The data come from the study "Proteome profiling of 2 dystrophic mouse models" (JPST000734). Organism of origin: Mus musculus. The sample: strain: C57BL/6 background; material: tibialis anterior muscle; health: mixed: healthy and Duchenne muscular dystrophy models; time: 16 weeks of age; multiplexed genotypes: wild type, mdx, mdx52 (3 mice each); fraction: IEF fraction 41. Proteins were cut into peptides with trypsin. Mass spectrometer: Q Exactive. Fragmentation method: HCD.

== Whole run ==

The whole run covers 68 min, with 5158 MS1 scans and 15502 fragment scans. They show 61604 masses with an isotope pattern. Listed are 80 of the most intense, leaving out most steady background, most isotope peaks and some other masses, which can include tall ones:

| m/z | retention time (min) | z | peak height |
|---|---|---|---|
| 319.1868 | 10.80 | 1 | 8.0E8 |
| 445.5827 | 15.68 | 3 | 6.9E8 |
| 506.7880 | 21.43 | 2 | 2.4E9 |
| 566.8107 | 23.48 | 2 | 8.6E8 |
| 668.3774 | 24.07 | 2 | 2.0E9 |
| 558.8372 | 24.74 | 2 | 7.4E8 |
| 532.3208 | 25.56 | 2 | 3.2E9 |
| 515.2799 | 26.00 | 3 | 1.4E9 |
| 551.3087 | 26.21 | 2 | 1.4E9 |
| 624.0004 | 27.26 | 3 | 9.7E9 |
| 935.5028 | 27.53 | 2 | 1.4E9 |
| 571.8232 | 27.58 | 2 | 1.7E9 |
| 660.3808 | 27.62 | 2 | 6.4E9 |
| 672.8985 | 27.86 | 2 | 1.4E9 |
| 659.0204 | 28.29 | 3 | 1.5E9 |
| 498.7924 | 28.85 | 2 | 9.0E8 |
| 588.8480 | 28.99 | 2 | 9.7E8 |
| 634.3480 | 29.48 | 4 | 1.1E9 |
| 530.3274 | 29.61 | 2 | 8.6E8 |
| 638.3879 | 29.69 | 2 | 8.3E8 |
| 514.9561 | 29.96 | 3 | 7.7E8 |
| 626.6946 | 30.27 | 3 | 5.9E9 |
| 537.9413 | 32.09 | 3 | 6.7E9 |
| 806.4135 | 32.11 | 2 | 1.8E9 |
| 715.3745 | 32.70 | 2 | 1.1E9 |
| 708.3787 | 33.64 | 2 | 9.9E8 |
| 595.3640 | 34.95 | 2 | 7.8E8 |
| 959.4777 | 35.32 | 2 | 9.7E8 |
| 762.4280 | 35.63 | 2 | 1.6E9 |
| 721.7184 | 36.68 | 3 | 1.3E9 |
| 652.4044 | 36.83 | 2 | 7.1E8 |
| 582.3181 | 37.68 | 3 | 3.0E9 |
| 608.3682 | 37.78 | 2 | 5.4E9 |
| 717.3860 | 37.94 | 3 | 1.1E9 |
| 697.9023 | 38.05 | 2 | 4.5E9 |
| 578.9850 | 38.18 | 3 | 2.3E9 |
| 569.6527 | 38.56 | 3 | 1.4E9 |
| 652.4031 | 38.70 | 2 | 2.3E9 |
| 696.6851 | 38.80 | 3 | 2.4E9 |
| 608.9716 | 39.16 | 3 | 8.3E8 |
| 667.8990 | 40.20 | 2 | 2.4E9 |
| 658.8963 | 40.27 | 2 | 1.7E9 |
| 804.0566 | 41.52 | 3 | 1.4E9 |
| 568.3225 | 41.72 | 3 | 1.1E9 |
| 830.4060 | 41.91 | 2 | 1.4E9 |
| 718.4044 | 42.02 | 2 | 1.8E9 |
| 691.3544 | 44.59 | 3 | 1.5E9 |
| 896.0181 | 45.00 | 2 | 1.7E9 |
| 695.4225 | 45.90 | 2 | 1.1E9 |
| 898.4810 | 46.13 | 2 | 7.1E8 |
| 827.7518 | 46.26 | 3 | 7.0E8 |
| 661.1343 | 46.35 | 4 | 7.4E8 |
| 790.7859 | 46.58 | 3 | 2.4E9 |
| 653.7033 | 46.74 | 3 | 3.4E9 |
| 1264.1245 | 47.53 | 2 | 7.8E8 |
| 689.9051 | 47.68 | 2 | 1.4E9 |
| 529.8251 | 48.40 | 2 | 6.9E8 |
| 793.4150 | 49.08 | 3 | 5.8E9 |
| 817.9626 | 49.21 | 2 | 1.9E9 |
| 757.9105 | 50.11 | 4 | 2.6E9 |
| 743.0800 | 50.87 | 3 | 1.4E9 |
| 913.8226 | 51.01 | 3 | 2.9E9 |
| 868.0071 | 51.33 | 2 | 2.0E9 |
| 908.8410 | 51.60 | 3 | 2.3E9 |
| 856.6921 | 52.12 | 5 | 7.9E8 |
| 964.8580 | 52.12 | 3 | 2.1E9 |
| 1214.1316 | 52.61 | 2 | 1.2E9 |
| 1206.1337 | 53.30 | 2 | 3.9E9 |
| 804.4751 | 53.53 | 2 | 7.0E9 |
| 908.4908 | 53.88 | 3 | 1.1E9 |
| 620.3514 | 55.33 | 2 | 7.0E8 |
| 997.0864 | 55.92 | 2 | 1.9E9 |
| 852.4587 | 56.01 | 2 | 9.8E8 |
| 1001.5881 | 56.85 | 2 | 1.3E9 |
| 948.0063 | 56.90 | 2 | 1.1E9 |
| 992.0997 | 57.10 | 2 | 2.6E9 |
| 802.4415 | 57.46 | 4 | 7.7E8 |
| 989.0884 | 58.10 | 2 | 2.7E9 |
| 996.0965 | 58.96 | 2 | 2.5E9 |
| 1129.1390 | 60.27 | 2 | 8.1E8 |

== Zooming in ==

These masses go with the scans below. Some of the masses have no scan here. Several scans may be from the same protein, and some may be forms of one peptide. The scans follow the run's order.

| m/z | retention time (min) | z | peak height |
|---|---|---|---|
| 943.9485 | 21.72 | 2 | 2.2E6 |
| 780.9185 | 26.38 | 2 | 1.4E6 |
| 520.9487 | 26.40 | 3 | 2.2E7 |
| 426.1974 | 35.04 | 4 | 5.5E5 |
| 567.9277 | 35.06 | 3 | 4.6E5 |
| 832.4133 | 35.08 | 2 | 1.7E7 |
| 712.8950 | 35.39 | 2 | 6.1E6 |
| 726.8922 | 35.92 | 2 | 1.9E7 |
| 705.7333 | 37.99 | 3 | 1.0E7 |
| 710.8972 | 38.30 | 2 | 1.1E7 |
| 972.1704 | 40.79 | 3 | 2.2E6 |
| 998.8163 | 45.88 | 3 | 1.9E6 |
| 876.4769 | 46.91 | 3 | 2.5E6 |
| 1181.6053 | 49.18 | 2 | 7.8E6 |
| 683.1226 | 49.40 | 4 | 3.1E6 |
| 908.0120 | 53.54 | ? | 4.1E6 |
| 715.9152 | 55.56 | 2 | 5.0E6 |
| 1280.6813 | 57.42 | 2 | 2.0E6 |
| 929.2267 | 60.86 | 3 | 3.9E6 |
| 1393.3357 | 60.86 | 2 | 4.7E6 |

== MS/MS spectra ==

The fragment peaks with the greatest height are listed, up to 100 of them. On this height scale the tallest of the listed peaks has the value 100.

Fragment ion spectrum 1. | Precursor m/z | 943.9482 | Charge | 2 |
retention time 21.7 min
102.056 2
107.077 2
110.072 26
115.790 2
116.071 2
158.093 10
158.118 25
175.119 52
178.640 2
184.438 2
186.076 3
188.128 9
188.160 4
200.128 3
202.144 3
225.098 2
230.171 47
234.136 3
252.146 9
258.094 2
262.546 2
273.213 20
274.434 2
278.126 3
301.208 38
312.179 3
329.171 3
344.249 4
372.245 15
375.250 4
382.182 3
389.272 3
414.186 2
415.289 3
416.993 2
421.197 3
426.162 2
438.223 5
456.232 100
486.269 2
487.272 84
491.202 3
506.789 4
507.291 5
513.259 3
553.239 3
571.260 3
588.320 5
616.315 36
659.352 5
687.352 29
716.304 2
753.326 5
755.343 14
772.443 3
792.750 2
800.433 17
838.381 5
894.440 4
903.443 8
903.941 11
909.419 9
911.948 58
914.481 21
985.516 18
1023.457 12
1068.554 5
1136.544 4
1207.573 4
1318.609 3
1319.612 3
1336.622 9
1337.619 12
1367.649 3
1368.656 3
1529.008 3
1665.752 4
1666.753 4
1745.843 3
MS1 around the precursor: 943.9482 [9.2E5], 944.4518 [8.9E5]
Candidate: [TMT6plex]-AADEALNAM[Oxidation]PSN[Deamidated]GSHR - 0.90
From: Stromal interaction molecule 1 (Stim1, P70302)
Ion assignments: 102.056 is immonium E, 110.072 is immonium H, 158.093 is y1-17, 175.119 is y1, 225.098 is int SH, 230.171 is tag ion, 273.213 is a1, 301.208 is b1, 312.179 is y2, 344.249 is a2, 372.245 is b2, 382.182 is y3-17, 438.223 is y4-18, 456.232 is y4, 487.272 is b3, 571.260 is y5, 588.320 is a4, 616.315 is b4, 687.352 is b5, 755.343 is y7, 772.443 is a6, 800.433 is b6, 838.381 is y8-64, 909.419 is y9-64, 911.948 is p-64^2, 914.481 is b7, 985.516 is b8, 1023.457 is y10-64, 1068.554 is b9-64, 1136.544 is y11-64, 1336.622 is y13-64, 1337.619 is y13-64 iso1

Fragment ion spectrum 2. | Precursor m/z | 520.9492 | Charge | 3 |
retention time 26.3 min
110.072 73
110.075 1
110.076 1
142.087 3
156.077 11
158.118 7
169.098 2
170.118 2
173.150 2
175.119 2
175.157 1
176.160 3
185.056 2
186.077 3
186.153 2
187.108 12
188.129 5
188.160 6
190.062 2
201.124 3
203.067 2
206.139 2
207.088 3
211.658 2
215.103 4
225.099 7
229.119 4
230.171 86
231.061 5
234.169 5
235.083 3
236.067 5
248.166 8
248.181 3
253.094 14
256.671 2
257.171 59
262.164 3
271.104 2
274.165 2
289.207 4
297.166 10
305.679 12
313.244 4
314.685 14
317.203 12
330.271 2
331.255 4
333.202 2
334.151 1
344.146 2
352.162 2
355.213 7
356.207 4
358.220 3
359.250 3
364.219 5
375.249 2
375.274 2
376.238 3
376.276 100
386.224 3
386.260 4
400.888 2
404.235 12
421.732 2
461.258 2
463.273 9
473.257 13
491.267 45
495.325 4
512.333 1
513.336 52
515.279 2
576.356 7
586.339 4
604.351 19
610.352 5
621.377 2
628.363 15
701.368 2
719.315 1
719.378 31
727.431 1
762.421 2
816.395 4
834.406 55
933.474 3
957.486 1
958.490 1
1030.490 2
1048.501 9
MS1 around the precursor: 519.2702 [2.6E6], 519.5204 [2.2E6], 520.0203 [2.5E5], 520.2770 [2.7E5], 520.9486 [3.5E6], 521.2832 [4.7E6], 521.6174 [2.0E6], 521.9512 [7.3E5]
Candidate: [TMT6plex]-SSSLDDVDHK[TMT6plex] - 0.99
From: Stromal interaction molecule 1 (Stim1, P70302)
Ion assignments: 110.072 is immonium H, 187.108 is int DV-28, 201.124 is int SL, 203.067 is int DD-28, 215.103 is int DV, 225.099 is int DH-28, 229.119 is int LD, 230.171 is tag ion, 231.061 is int DD, 253.094 is int DH, 257.171 is y2^2, 289.207 is a1, 305.679 is y3-18^2, 314.685 is y3^2, 317.203 is b1, 344.146 is int LDD, 352.162 is int VDH, 355.213 is y4-18^2, 359.250 is y1-17, 364.219 is y4^2, 376.238 is a2, 376.276 is y1, 386.224 is b2-18, 404.235 is b2, 421.732 is y5^2, 463.273 is a3, 473.257 is b3-18, 491.267 is b3, 495.325 is y2-18, 513.336 is y2, 576.356 is a4, 586.339 is b4-18, 604.351 is b4, 610.352 is y3-18, 628.363 is y3, 701.368 is b5-18, 719.378 is b5, 727.431 is y4, 816.395 is b6-18, 834.406 is b6, 933.474 is b7, 957.486 is y6, 958.490 is y6 iso1, 1030.490 is b8-18, 1048.501 is b8

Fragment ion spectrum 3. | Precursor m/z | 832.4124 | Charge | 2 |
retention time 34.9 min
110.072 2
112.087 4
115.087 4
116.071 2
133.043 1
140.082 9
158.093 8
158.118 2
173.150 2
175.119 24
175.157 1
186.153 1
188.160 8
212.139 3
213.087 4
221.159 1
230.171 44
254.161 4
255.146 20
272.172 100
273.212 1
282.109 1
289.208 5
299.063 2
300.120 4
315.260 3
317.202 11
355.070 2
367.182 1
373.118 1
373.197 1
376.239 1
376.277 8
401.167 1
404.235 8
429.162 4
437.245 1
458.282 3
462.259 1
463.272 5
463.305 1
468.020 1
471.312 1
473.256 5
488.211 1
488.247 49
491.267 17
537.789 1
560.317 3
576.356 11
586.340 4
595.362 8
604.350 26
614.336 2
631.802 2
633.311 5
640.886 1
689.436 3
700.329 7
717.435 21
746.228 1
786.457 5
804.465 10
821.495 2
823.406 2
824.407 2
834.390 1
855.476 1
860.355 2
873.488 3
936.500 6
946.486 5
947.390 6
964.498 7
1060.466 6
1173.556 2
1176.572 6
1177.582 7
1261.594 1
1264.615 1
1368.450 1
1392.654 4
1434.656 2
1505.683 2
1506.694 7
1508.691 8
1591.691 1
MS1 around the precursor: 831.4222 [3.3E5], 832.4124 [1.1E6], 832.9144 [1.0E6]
Candidate: [TMT6plex]-SSSLLSC[Carbamidomethyl]PDSEPR - 0.99
From: DDB1- and CUL4-associated factor 6 (Dcaf6, Q9DC22)
Ion assignments: 112.087 is immonium R-17, 133.043 is immonium C(cam), 158.093 is y1-17, 175.119 is y1, 213.087 is int PD, 230.171 is tag ion, 254.161 is y2-18, 255.146 is y2-17, 272.172 is y2, 282.109 is int PDS-18, 289.208 is a1, 300.120 is int PDS, 317.202 is b1, 373.118 is int C[Carbamidomethyl]PD, 376.239 is a2, 404.235 is b2, 429.162 is int PDSE, 463.272 is a3, 473.256 is b3-18, 488.247 is y4, 491.267 is b3, 576.356 is a4, 586.340 is b4-18, 604.350 is b4, 689.436 is a5, 700.329 is y6, 717.435 is b5, 786.457 is b6-18, 804.465 is b6, 823.406 is p-18^2, 860.355 is y7, 936.500 is a7, 946.486 is b7-18, 947.390 is y8, 964.498 is b7, 1060.466 is y9, 1173.556 is y10, 1176.572 is b9, 1177.582 is b9 iso1, 1392.654 is b11

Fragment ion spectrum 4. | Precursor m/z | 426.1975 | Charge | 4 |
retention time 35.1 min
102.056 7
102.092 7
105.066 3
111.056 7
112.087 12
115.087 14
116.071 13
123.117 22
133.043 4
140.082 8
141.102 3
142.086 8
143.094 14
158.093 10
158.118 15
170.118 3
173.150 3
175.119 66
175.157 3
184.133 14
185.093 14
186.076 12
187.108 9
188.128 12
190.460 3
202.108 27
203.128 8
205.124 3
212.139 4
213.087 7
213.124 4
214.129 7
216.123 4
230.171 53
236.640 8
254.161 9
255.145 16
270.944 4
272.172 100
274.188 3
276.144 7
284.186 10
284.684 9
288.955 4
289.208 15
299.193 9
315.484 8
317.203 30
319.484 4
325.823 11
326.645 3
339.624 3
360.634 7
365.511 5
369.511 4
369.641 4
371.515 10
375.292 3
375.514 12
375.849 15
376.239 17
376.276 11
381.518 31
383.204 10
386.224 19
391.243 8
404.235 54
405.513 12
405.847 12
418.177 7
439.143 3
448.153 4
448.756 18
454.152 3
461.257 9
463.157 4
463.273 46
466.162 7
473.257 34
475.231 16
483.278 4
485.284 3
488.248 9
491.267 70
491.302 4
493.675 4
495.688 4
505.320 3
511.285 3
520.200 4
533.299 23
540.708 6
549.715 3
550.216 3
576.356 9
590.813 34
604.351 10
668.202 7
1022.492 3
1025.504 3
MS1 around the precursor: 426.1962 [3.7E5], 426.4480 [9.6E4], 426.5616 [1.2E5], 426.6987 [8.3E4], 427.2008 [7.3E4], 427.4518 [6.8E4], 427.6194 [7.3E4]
Relative to scan 3, this peptide measures about 37.95 Da heavier. The peaks in common include that scan's b1, b2, b3, b4, y1, y2 and y4.
Candidate: [TMT6plex]-SSSLLSC[Carbamidomethyl]PDSEPR with a potassium ion in place of a proton (+37.956 Da) (unlocalised) - 0.90
From: DDB1- and CUL4-associated factor 6 (Dcaf6, Q9DC22)
Ion assignments: 102.056 is immonium E, 112.087 is immonium R-17, 133.043 is immonium C(cam), 158.093 is y1-17, 175.119 is y1, 230.171 is tag ion, 254.161 is y2-18, 255.145 is y2-17, 272.172 is y2, 289.208 is a1, 317.203 is b1, 369.641 is y6^2, 376.239 is a2, 383.204 is y3-18, 386.224 is b2-18, 404.235 is b2, 463.273 is a3, 473.257 is b3-18, 488.248 is y4, 491.267 is b3, 540.708 is y9-18^2, 549.715 is y9^2, 550.216 is y9^2 iso1, 576.356 is a4, 604.351 is b4

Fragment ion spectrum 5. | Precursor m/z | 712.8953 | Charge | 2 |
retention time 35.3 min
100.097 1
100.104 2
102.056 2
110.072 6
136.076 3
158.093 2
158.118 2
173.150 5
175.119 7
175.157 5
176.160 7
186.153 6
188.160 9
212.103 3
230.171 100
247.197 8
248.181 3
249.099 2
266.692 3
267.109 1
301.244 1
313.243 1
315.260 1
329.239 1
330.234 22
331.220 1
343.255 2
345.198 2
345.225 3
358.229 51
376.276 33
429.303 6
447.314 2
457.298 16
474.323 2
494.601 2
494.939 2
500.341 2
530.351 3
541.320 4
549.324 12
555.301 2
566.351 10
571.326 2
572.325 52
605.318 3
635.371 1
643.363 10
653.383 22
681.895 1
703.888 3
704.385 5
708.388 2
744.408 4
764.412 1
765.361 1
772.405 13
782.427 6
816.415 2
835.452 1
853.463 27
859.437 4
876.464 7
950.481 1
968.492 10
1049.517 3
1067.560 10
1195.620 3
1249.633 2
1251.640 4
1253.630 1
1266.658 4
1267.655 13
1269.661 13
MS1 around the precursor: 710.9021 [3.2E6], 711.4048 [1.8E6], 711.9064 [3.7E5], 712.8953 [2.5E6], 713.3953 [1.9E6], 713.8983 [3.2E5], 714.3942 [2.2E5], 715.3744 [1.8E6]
Candidate: [TMT6plex]-QVDAESW[Trp->Kynurenin]K[TMT6plex] - 0.90
From: Threonine--tRNA ligase 1, cytoplasmic (Tars1, Q9D0R2)
Ion assignments: 102.056 is immonium E, 230.171 is tag ion, 330.234 is a1, 358.229 is b1, 376.276 is y1, 429.303 is a2, 457.298 is b2, 549.324 is y2-17, 555.301 is b3-17, 566.351 is y2, 572.325 is b3, 635.371 is y3-18, 643.363 is b4, 653.383 is y3, 703.888 is p-18^2, 704.385 is p-17^2, 744.408 is a5, 764.412 is y4-18, 772.405 is b5, 782.427 is y4, 835.452 is y5-18, 853.463 is y5, 859.437 is b6, 950.481 is y6-18, 968.492 is y6, 1049.517 is b7, 1067.560 is y7

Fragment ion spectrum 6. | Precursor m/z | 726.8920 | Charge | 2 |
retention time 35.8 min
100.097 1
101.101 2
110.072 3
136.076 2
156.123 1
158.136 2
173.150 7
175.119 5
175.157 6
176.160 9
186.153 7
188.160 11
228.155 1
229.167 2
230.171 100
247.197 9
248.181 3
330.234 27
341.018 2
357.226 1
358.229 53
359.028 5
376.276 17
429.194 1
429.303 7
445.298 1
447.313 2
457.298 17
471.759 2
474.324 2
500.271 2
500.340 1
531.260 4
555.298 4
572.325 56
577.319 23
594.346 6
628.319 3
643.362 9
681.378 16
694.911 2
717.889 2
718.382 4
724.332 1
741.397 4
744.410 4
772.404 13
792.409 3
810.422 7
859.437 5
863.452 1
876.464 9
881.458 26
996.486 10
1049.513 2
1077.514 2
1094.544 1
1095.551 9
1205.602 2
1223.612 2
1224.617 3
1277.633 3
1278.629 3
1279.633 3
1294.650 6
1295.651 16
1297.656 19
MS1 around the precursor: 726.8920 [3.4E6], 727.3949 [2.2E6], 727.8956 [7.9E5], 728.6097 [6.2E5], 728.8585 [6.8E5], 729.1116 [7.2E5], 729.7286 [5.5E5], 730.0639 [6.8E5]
Against scan 5, the neutral mass is about 27.99 Da heavier. Recurring here: that scan's b1, b2, b3, b4, b5, b6 and y1. Shifted by that mass: that scan's b7 to 1077.514, y2 to 594.346, y3 to 681.378, y4 to 810.422, y5 to 881.458.
Candidate: [TMT6plex]-QVDAESW[Dioxidation]K[TMT6plex] - 0.90
From: Threonine--tRNA ligase 1, cytoplasmic (Tars1, Q9D0R2)
Ion assignments: 230.171 is tag ion, 330.234 is a1, 358.229 is b1, 376.276 is y1, 429.303 is a2, 457.298 is b2, 555.298 is b3-17, 572.325 is b3, 577.319 is y2-17, 594.346 is y2, 643.362 is b4, 681.378 is y3, 717.889 is p-18^2, 718.382 is p-17^2, 744.410 is a5, 772.404 is b5, 792.409 is y4-18, 810.422 is y4, 859.437 is b6, 863.452 is y5-18, 881.458 is y5, 996.486 is y6, 1049.513 is a7, 1077.514 is b7, 1095.551 is y7

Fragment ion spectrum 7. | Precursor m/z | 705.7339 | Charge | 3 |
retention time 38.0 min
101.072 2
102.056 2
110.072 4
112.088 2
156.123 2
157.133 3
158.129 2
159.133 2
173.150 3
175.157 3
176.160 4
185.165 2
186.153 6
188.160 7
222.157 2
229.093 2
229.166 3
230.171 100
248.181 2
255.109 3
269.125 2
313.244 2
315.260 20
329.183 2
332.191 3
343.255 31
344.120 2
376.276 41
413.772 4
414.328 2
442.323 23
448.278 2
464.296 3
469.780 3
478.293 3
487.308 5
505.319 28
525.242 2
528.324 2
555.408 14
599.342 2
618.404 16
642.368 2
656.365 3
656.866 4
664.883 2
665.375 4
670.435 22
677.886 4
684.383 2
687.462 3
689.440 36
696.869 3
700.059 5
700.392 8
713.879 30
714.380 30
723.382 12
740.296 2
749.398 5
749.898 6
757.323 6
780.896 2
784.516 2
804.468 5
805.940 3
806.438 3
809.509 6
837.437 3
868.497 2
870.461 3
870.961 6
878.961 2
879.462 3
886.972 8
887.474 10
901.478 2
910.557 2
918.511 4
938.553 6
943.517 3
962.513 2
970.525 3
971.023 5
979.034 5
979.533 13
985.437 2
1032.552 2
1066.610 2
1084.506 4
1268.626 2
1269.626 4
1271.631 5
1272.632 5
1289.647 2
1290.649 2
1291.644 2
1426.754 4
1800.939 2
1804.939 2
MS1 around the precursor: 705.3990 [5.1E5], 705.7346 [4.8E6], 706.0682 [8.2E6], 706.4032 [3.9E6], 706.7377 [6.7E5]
Candidate: [TMT6plex]-IVIDREQNNDALEK[TMT6plex] - 0.99
From: Xin actin-binding repeat-containing protein 2 (Xirp2, Q4U4S6)
Ion assignments: 101.072 is immonium Q, 102.056 is immonium E, 112.088 is immonium R-17, 229.093 is int NN, 230.171 is tag ion, 315.260 is a1, 343.255 is b1, 344.120 is int NND, 376.276 is y1, 413.772 is b5^2, 414.328 is a2, 442.323 is b2, 469.780 is b6-17^2, 478.293 is b6^2, 487.308 is y2-18, 505.319 is y2, 555.408 is b3, 599.342 is b8^2, 618.404 is y3, 656.365 is b9^2, 656.866 is b9^2 iso1, 670.435 is b4, 689.440 is y4, 700.059 is p-17^3, 700.392 is p-17^3 iso1, 713.879 is b10^2, 714.380 is y10-18^2, 723.382 is y10^2, 749.398 is b11^2, 749.898 is b11^2 iso1, 780.896 is y11^2, 804.468 is y5, 805.940 is b12^2, 806.438 is b12^2 iso1, 809.509 is b5-17, 837.437 is y12^2, 870.461 is b13^2, 870.961 is b13^2 iso1, 886.972 is y13^2, 887.474 is y13^2 iso1, 901.478 is y6-17, 918.511 is y6, 938.553 is b6-17, 1032.552 is y7, 1066.610 is b7-17, 1272.632 is y9-17, 1289.647 is y9, 1290.649 is y9 iso1, 1291.644 is y9 iso2, 1426.754 is b10

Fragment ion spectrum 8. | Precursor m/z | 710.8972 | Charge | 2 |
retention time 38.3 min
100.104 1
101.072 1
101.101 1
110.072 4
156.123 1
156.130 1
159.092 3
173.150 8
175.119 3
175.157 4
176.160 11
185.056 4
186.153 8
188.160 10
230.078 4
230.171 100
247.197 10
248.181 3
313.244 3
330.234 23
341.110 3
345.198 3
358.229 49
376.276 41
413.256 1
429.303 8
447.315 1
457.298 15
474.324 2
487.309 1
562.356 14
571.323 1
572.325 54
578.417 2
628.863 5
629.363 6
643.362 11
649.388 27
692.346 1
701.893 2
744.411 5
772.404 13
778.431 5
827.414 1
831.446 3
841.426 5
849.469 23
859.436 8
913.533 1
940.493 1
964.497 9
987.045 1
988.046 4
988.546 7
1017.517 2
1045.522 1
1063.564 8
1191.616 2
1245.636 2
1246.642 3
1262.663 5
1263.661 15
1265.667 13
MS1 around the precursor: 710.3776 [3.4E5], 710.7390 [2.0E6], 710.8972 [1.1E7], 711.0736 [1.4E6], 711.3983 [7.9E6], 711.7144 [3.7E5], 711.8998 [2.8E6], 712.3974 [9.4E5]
Against scan 5, this peptide measures about 4.00 Da lighter. The peaks in common include that scan's b1, b2, b3, b4, b5, b6 and y1. Moved by the same mass: scan 5's b7 to 1045.522, y2 to 562.356, y3 to 649.388, y4 to 778.431, y5 to 849.469.
Candidate: [TMT6plex]-QVDAESWK[TMT6plex] - 0.99
From: Threonine--tRNA ligase 1, cytoplasmic (Tars1, Q9D0R2)
Ion assignments: 101.072 is immonium Q, 159.092 is immonium W, 230.171 is tag ion, 330.234 is a1, 358.229 is b1, 376.276 is y1, 429.303 is a2, 457.298 is b2, 562.356 is y2, 572.325 is b3, 643.362 is b4, 649.388 is y3, 701.893 is p-18^2, 744.411 is a5, 772.404 is b5, 778.431 is y4, 831.446 is a6, 841.426 is b6-18, 849.469 is y5, 859.436 is b6, 964.497 is y6, 1017.517 is a7, 1045.522 is b7, 1063.564 is y7

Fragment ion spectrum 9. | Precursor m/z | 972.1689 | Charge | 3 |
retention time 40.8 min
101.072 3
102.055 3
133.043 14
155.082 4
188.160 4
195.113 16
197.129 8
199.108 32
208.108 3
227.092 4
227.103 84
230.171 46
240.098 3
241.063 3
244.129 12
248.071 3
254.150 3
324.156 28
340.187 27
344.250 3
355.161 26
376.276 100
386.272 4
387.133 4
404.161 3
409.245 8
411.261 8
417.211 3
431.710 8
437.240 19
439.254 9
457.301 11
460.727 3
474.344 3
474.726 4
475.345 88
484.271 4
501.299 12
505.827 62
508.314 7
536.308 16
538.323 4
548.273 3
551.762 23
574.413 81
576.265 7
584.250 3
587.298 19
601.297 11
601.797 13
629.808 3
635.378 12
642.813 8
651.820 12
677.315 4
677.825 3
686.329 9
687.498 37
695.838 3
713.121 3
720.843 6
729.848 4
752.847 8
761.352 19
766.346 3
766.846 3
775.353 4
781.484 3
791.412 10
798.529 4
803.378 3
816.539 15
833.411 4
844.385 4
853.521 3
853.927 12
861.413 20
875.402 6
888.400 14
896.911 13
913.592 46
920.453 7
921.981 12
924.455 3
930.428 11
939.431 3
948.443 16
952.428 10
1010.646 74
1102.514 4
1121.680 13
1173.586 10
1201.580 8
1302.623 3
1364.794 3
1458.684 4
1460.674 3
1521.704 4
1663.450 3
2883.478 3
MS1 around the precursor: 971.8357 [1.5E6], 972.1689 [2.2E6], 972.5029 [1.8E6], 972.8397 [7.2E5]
Candidate: [TMT6plex]-RDC[Carbamidomethyl]AESPGVTSC[Carbamidomethyl]PEQPPEIVVK[TMT6plex] picked at isotope +1 - 0.99
From: Microtubule-associated protein (Map4, A0A0G2JFH2)
Ion assignments: 101.072 is immonium Q, 102.055 is immonium E, 133.043 is immonium C(cam), 155.082 is int PG, 195.113 is int PP, 199.108 is int PE-28, 227.103 is int PE, 230.171 is tag ion, 248.071 is int SC[Carbamidomethyl], 254.150 is int PGV, 324.156 is int PPE, 340.187 is int PEI, 344.250 is y4^2, 355.161 is int PEQ, 376.276 is y1, 386.272 is b1, 387.133 is int C[Carbamidomethyl]PE, 437.240 is int PPEI, 439.254 is int PEIV, 457.301 is y6^2, 474.726 is b6^2, 475.345 is y2, 484.271 is b2-17, 501.299 is b2, 505.827 is y7^2, 536.308 is int PPEIV, 538.323 is int PEIVV, 551.762 is b8^2, 574.413 is y3, 601.297 is b9^2, 601.797 is b9^2 iso1, 635.378 is int PPEIVV, 642.813 is b10-18^2, 651.820 is b10^2, 686.329 is b11-18^2, 687.498 is y4, 766.346 is b12-18^2, 766.846 is b12-18^2 iso1, 775.353 is b12^2, 798.529 is y5-18, 816.539 is y5, 833.411 is a5, 844.385 is b5-17, 861.413 is b5, 888.400 is b14^2, 913.592 is y6, 920.453 is a6, 930.428 is b6-18, 948.443 is b6, 952.428 is b15^2, 1010.646 is y7, 1102.514 is b8, 1121.680 is y8-17, 1173.586 is a9, 1201.580 is b9, 1302.623 is b10, 1364.794 is y10

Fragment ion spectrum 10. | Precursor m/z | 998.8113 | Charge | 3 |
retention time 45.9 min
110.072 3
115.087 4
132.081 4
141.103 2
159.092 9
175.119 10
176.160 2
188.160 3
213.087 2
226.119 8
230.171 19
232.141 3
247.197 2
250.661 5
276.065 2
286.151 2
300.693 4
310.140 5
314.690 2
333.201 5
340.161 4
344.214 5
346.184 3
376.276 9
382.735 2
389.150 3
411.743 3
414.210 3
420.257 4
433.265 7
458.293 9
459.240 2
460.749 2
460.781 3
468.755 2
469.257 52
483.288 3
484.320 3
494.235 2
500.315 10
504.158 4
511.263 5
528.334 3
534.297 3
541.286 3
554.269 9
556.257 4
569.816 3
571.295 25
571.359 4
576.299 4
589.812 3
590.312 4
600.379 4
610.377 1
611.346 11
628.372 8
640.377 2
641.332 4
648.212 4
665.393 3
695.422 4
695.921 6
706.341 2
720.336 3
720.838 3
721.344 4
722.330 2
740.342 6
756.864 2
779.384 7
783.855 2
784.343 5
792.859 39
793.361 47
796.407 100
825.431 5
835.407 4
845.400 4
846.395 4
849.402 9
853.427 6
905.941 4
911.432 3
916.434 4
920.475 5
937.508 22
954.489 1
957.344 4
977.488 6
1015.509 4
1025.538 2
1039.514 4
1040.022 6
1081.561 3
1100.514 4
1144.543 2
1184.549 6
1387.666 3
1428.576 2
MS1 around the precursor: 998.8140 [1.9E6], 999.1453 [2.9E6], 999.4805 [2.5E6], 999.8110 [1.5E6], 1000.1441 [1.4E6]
Candidate: [TMT6plex]-NRQPPDSGPMC[Carbamidomethyl]DLLWSDPQPQNGR - 0.99
From: Serine/threonine-protein phosphatase 5 (Ppp5c, Q60676)
Ion assignments: 159.092 is immonium W, 175.119 is y1, 213.087 is int PD, 226.119 is int QP, 230.171 is tag ion, 232.141 is y2, 250.661 is b2^2, 276.065 is int C[Carbamidomethyl]D, 286.151 is y5^2, 310.140 is int PPD, 314.690 is b3^2, 340.161 is int PQN, 344.214 is b1, 346.184 is y3, 389.150 is int C[Carbamidomethyl]DL, 411.743 is b5^2, 460.749 is b6-17^2, 469.257 is b6^2, 483.288 is b2-17, 500.315 is b2, 504.158 is int PMC[Carbamidomethyl]D, 541.286 is b8^2, 554.269 is y5-17, 571.295 is y5, 589.812 is b9^2, 590.312 is b9^2 iso1, 600.379 is a3, 611.346 is b3-17, 628.372 is b3, 779.384 is y7-17, 783.855 is b12-18^2, 784.343 is b12-17^2, 792.859 is b12^2, 793.361 is b12^2 iso1, 796.407 is y7, 849.402 is b13^2, 905.941 is b14^2, 911.432 is y8, 920.475 is b6-17, 937.508 is b6, 1081.561 is b8, 1184.549 is y10

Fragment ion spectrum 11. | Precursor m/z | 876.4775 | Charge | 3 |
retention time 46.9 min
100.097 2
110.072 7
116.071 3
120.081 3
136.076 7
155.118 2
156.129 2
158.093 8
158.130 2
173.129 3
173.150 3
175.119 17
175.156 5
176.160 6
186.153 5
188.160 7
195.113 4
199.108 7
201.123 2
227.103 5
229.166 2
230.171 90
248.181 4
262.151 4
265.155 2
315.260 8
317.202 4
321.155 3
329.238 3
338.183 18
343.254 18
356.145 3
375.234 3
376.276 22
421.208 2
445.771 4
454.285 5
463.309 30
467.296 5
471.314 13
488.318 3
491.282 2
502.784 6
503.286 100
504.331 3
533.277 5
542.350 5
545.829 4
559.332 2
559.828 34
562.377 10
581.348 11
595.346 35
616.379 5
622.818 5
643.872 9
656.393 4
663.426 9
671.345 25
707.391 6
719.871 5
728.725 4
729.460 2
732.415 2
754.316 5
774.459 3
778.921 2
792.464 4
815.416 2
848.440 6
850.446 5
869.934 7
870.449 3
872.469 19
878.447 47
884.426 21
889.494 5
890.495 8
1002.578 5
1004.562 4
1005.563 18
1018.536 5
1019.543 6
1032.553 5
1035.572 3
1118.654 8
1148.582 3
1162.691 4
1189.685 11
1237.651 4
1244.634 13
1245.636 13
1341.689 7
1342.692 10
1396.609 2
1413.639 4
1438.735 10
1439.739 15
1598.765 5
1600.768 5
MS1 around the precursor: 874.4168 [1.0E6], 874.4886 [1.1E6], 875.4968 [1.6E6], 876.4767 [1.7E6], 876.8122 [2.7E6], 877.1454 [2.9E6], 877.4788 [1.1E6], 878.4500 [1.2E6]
Candidate: [TMT6plex]-SSEK[TMT6plex]DLAPPPEEC[Carbamidomethyl]LQLISR - 0.99
From: Nuclear pore complex protein Nup88 (Nup88, Q8CEC0)
Ion assignments: 158.093 is y1-17, 175.119 is y1, 230.171 is tag ion, 262.151 is y2, 317.202 is b1, 356.145 is int PEE, 375.234 is y3, 421.208 is int PPPE, 445.771 is b4^2, 488.318 is y4, 503.286 is b5^2, 533.277 is b3, 559.828 is b6^2, 595.346 is b7^2, 616.379 is y5, 622.818 is y10^2, 643.872 is b8^2, 671.345 is y11^2, 719.871 is y12^2, 729.460 is y6, 732.415 is b10-17^2, 872.469 is y7-17, 889.494 is y7, 1005.563 is b5, 1018.536 is y8, 1019.543 is y8 iso1, 1118.654 is b6, 1189.685 is b7, 1244.634 is y10, 1245.636 is y10 iso1, 1341.689 is y11, 1342.692 is y11 iso1, 1438.735 is y12, 1439.739 is y12 iso1

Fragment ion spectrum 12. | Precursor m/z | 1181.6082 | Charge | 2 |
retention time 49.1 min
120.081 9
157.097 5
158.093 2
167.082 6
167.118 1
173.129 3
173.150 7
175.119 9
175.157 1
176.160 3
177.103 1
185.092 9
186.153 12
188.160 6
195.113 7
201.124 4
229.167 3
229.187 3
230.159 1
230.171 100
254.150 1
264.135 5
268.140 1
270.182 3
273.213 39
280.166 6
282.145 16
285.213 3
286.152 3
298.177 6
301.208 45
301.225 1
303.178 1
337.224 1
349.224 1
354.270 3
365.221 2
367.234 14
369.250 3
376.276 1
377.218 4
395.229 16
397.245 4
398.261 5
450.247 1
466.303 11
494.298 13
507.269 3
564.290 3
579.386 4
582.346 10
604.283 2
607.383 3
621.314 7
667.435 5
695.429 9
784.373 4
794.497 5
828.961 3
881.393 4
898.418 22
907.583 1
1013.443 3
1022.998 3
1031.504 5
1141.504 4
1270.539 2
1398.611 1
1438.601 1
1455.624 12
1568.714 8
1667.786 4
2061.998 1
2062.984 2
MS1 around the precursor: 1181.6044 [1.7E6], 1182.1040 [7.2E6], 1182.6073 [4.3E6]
Candidate: [TMT6plex]-APPSIVLGQEQDNYGGGFQR - 0.99
From: Serum amyloid P-component (Apcs, P12246)
Ion assignments: 120.081 is immonium F, 157.097 is int PS-28, 158.093 is y1-17, 167.082 is int PS-18, 167.118 is int PP-28, 173.129 is int SI-28, 175.119 is y1, 185.092 is int PS, 195.113 is int PP, 201.124 is int SI, 230.171 is tag ion, 264.135 is int PPS-18, 270.182 is int VLG, 273.213 is a1, 280.166 is int PSI-18, 282.145 is int PPS, 286.152 is y2-17, 298.177 is int PSI, 301.208 is b1, 303.178 is y2, 395.229 is int PPSI, 397.245 is int PSIV, 398.261 is b2, 450.247 is y3, 494.298 is int PPSIV, 507.269 is y4, 564.290 is y5, 582.346 is b4, 604.283 is y6-17, 607.383 is int PPSIVL, 621.314 is y6, 667.435 is a5, 695.429 is b5, 784.373 is y7, 794.497 is b6, 881.393 is y8-17, 898.418 is y8, 907.583 is b7, 1013.443 is y9, 1022.998 is y19-17^2, 1031.504 is y19^2, 1141.504 is y10, 1270.539 is y11, 1398.611 is y12, 1438.601 is y13-17, 1455.624 is y13, 1568.714 is y14, 1667.786 is y15, 2061.998 is y19, 2062.984 is y19 iso1

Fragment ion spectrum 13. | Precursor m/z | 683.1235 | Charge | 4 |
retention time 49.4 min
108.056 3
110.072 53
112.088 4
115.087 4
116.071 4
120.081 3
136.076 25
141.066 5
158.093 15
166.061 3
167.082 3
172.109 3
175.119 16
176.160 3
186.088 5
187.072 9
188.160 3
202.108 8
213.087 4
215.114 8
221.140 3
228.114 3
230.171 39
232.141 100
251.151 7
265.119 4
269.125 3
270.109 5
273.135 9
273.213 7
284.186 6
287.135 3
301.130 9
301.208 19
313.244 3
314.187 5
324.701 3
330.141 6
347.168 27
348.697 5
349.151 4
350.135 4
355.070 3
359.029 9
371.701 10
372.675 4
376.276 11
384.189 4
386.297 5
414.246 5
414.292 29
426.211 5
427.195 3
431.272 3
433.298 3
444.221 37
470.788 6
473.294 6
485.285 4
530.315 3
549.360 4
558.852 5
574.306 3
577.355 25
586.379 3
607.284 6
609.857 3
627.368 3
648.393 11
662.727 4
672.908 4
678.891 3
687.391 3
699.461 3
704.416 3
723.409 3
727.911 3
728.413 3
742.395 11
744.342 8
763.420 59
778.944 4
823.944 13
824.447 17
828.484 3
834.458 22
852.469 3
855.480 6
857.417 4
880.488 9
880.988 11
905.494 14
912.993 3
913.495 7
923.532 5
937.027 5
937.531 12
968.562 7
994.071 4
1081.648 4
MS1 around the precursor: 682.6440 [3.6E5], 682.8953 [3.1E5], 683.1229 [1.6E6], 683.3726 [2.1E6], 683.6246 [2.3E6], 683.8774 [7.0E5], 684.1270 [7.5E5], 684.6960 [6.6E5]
Candidate: [TMT6plex]-ALYADAAPGDK[TMT6plex]N[Deamidated]LLLHYPDGR - 0.90
From: Isoform 2 of Sarcalumenin (Srl, Q7TQ48-1)
Ion assignments: 110.072 is immonium H, 112.088 is immonium R-17, 136.076 is immonium Y, 158.093 is y1-17, 175.119 is y1, 187.072 is int AD, 213.087 is int PD, 215.114 is y2-17, 230.171 is tag ion, 232.141 is y2, 251.151 is int LH, 270.109 is int PGD, 273.135 is int HY-28, 273.213 is a1, 301.130 is int HY, 301.208 is b1, 330.141 is y3-17, 347.168 is y3, 350.135 is int YAD, 372.675 is y6^2, 386.297 is a2, 414.292 is b2, 426.211 is y4-18, 427.195 is y4-17, 444.221 is y4, 473.294 is int DK[TMT6plex], 530.315 is int GDK[TMT6plex], 549.360 is a3, 577.355 is b3, 586.379 is int K[TMT6plex]N[Deamidated]L, 607.284 is y5, 627.368 is int PGDK[TMT6plex], 648.393 is b4, 699.461 is int K[TMT6plex]N[Deamidated]LL, 742.395 is int PGDK[TMT6plex]N[Deamidated], 744.342 is y6, 763.420 is b5, 823.944 is b12^2, 824.447 is b12^2 iso1, 834.458 is b6, 855.480 is int PGDK[TMT6plex]N[Deamidated]L, 880.488 is b13^2, 880.988 is b13^2 iso1, 905.494 is b7, 912.993 is y14^2, 913.495 is y14^2 iso1, 937.027 is b14^2

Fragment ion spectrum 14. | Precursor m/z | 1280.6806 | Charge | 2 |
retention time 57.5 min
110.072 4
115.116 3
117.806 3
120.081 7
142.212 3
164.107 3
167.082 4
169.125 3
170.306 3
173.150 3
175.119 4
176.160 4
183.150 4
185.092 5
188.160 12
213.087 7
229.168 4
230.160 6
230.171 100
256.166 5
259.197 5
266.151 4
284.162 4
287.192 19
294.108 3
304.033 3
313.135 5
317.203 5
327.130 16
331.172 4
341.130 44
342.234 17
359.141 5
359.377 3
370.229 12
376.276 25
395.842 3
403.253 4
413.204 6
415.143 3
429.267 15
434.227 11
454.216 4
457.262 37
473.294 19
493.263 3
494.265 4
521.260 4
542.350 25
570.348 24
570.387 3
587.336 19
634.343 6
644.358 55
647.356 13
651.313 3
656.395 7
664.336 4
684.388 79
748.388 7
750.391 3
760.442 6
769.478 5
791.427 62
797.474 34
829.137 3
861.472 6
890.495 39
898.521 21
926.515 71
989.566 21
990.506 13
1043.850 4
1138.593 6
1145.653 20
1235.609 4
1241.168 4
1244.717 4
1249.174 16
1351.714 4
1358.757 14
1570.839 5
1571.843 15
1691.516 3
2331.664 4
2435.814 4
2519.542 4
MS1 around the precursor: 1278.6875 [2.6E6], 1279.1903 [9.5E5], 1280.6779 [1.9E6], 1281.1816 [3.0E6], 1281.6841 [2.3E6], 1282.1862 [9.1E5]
Candidate: [TMT6plex]-GM[Oxidation]SLNLEPDNVGVVVFGND[Dehydrated]K[TMT6plex] - 0.90
From: ATP synthase F(1) complex subunit alpha, mitochondrial (Atp5f1a, Q03265)
Ion assignments: 120.081 is immonium F, 230.171 is tag ion, 256.166 is int VGV, 259.197 is a1, 287.192 is b1, 327.130 is int PDN, 370.229 is b2-64, 376.276 is y1, 434.227 is b2, 457.262 is b3-64, 473.294 is y2, 493.263 is a3, 521.260 is b3, 570.348 is b4-64, 587.336 is y3, 634.343 is b4, 644.358 is y4, 684.388 is b5-64, 748.388 is b5, 791.427 is y5, 797.474 is b6-64, 861.472 is b6, 890.495 is y6, 926.515 is b7-64, 989.566 is y7, 990.506 is b7, 1138.593 is b9-64, 1145.653 is y9, 1244.717 is y10, 1351.714 is b11-64, 1358.757 is y11, 1570.839 is y13

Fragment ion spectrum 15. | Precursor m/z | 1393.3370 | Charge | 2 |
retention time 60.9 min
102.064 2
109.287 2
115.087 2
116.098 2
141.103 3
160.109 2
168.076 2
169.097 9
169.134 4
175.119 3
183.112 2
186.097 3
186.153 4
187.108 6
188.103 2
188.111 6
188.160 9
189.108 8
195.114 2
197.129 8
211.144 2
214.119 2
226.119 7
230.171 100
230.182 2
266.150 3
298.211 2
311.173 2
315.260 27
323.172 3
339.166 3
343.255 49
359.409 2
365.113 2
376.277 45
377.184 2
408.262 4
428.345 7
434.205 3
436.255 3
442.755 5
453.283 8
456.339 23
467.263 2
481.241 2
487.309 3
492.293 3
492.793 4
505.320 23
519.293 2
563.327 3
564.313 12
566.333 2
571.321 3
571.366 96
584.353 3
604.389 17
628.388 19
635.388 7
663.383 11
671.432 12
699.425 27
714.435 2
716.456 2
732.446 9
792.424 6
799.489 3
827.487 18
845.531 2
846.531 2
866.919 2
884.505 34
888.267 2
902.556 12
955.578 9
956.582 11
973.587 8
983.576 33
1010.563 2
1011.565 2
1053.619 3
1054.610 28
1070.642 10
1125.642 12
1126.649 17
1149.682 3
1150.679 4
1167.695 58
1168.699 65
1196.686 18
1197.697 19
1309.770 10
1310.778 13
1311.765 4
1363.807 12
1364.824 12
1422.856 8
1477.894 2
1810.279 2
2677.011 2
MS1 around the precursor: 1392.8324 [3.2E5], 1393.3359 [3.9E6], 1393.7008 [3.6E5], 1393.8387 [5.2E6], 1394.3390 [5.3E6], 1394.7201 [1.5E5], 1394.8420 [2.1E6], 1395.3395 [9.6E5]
Candidate: [TMT6plex]-LLDGAQGVAAALLPVPPAGLQVEK[TMT6plex] - 0.99
From: Transforming, acidic coiled-coil containing protein 2 (Tacc2, E9Q8T1)
Ion assignments: 141.103 is int PA-28, 169.097 is int PA, 169.134 is int PV-28, 195.114 is int PP, 197.129 is int PV, 211.144 is int LP, 214.119 is int AAA, 226.119 is int PAG, 230.171 is tag ion, 266.150 is int PPA, 298.211 is int ALL, 315.260 is a1, 323.172 is int PPAG, 343.255 is b1, 376.277 is y1, 428.345 is a2, 436.255 is int PPAGL, 456.339 is b2, 467.263 is int PAGLQ, 487.309 is y2-18, 505.320 is y2, 519.293 is int PVPPAG, 564.313 is int PPAGLQ, 566.333 is int PAGLQV, 571.366 is b3, 604.389 is y3, 628.388 is b4, 671.432 is a5, 699.425 is b5, 714.435 is y4-18, 732.446 is y4, 799.489 is a6, 827.487 is b6, 845.531 is y5, 884.505 is b7, 902.556 is y6, 955.578 is y7-18, 956.582 is y7-18 iso1, 973.587 is y7, 983.576 is b8, 1053.619 is y8-17, 1054.610 is b9, 1070.642 is y8, 1125.642 is b10, 1149.682 is y9-18, 1150.679 is y9-17, 1167.695 is y9, 1168.699 is y9 iso1, 1196.686 is b11, 1197.697 is b11 iso1, 1309.770 is b12, 1310.778 is b12 iso1, 1363.807 is y11, 1422.856 is b13

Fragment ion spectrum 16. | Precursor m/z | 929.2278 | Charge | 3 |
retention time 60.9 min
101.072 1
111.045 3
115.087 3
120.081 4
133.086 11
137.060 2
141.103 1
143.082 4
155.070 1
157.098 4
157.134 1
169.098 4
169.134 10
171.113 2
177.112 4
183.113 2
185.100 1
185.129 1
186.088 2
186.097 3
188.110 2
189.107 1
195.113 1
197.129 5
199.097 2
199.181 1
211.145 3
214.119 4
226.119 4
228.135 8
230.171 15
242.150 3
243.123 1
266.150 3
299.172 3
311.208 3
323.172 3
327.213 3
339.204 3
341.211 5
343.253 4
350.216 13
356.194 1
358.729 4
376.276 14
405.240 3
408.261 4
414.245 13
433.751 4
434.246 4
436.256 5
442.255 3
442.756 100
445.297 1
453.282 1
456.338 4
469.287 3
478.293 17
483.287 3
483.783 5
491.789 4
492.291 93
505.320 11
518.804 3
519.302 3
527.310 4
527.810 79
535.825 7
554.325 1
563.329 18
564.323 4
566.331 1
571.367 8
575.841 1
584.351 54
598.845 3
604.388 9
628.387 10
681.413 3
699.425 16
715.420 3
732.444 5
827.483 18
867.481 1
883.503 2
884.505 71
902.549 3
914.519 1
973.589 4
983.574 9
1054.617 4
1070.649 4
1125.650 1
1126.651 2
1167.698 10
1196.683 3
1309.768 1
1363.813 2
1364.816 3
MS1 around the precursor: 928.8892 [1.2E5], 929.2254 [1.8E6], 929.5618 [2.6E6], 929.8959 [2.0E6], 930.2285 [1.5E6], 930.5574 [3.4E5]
Same neutral mass as scan 15, in a different charge state and at about the same time. Shared peaks include scan 15's y2, y3, y4, y6, y7, y8, y9 and y11.
Candidate: [TMT6plex]-LLDGAQGVAAALLPVPPAGLQVEK[TMT6plex] - 0.99
From: Transforming, acidic coiled-coil containing protein 2 (Tacc2, E9Q8T1)
Ion assignments: 101.072 is immonium Q, 214.119 is int AAA, 226.119 is int PAG, 228.135 is int GVA, 230.171 is tag ion, 242.150 is int VAA, 266.150 is int PPA, 299.172 is int GLQ, 323.172 is int PPAG, 339.204 is int PAGL, 343.253 is b1, 356.194 is int AQGV, 376.276 is y1, 436.256 is int PPAGL, 456.338 is b2, 478.293 is y7-18^2, 505.320 is y2, 527.310 is y8-17^2, 535.825 is y8^2, 566.331 is int PAGLQV, 571.367 is b3, 575.841 is y9-17^2, 584.351 is y9^2, 604.388 is y3, 628.387 is b4, 681.413 is b5-18, 699.425 is b5, 715.420 is y4-17, 732.444 is y4, 827.483 is b6, 867.481 is b7-17, 884.505 is b7, 902.549 is y6, 973.589 is y7, 983.574 is b8, 1054.617 is b9, 1070.649 is y8, 1125.650 is b10, 1167.698 is y9, 1196.683 is b11, 1309.768 is b12, 1363.813 is y11, 1364.816 is y11 iso1

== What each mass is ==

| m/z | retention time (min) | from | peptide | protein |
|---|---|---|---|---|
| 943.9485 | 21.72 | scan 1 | [TMT6plex]-AADEALNAM[Oxidation]PSN[Deamidated]GSHR | Stim1 |
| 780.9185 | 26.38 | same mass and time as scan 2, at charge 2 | [TMT6plex]-SSSLDDVDHK[TMT6plex] | Stim1 |
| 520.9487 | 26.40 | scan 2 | [TMT6plex]-SSSLDDVDHK[TMT6plex] | Stim1 |
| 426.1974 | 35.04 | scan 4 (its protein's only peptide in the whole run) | [TMT6plex]-SSSLLSC[Carbamidomethyl]PDSEPR + a potassium ion in place of a proton (+37.956 Da) (site open) | Dcaf6 (rests on one peptide) |
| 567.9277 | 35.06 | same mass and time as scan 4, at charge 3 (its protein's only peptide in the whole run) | [TMT6plex]-SSSLLSC[Carbamidomethyl]PDSEPR with a potassium ion in place of a proton (+37.956 Da); the site is not settled | Dcaf6 (rests on one peptide) |
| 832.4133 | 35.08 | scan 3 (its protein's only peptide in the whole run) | [TMT6plex]-SSSLLSC[Carbamidomethyl]PDSEPR | Dcaf6 (rests on one peptide) |
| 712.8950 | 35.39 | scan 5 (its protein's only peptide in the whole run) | [TMT6plex]-QVDAESW[Trp->Kynurenin]K[TMT6plex] | Tars1 (rests on one peptide) |
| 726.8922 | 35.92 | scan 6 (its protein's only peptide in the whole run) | [TMT6plex]-QVDAESW[Dioxidation]K[TMT6plex] | Tars1 (rests on one peptide) |
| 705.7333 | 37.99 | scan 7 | [TMT6plex]-IVIDREQNNDALEK[TMT6plex] | Xirp2 |
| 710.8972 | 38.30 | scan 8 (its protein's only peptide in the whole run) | [TMT6plex]-QVDAESWK[TMT6plex] | Tars1 (rests on one peptide) |
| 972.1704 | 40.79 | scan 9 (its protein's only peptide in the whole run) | [TMT6plex]-RDC[Carbamidomethyl]AESPGVTSC[Carbamidomethyl]PEQPPEIVVK[TMT6plex] picked at isotope +1 | Map4 (rests on one peptide) |
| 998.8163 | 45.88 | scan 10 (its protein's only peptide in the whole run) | [TMT6plex]-NRQPPDSGPMC[Carbamidomethyl]DLLWSDPQPQNGR | Ppp5c (rests on one peptide) |
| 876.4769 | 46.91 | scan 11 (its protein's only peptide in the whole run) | [TMT6plex]-SSEK[TMT6plex]DLAPPPEEC[Carbamidomethyl]LQLISR | Nup88 (rests on one peptide) |
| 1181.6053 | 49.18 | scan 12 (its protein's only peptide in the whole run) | [TMT6plex]-APPSIVLGQEQDNYGGGFQR | Apcs (rests on one peptide) |
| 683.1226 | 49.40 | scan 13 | [TMT6plex]-ALYADAAPGDK[TMT6plex]N[Deamidated]LLLHYPDGR | Srl |
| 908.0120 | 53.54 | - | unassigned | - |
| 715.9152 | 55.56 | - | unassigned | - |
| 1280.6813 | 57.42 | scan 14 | [TMT6plex]-GM[Oxidation]SLNLEPDNVGVVVFGND[Dehydrated]K[TMT6plex] | Atp5f1a |
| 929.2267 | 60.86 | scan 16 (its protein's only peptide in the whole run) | [TMT6plex]-LLDGAQGVAAALLPVPPAGLQVEK[TMT6plex] | Tacc2 (rests on one peptide) |
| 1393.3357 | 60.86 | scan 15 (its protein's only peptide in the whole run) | [TMT6plex]-LLDGAQGVAAALLPVPPAGLQVEK[TMT6plex] | Tacc2 (rests on one peptide) |

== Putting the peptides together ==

- Scans 1 and 2: 2 peptides of Stromal interaction molecule 1 (Stim1, P70302). These scans cover residues 399-408 and 543-558 of its 685 residues.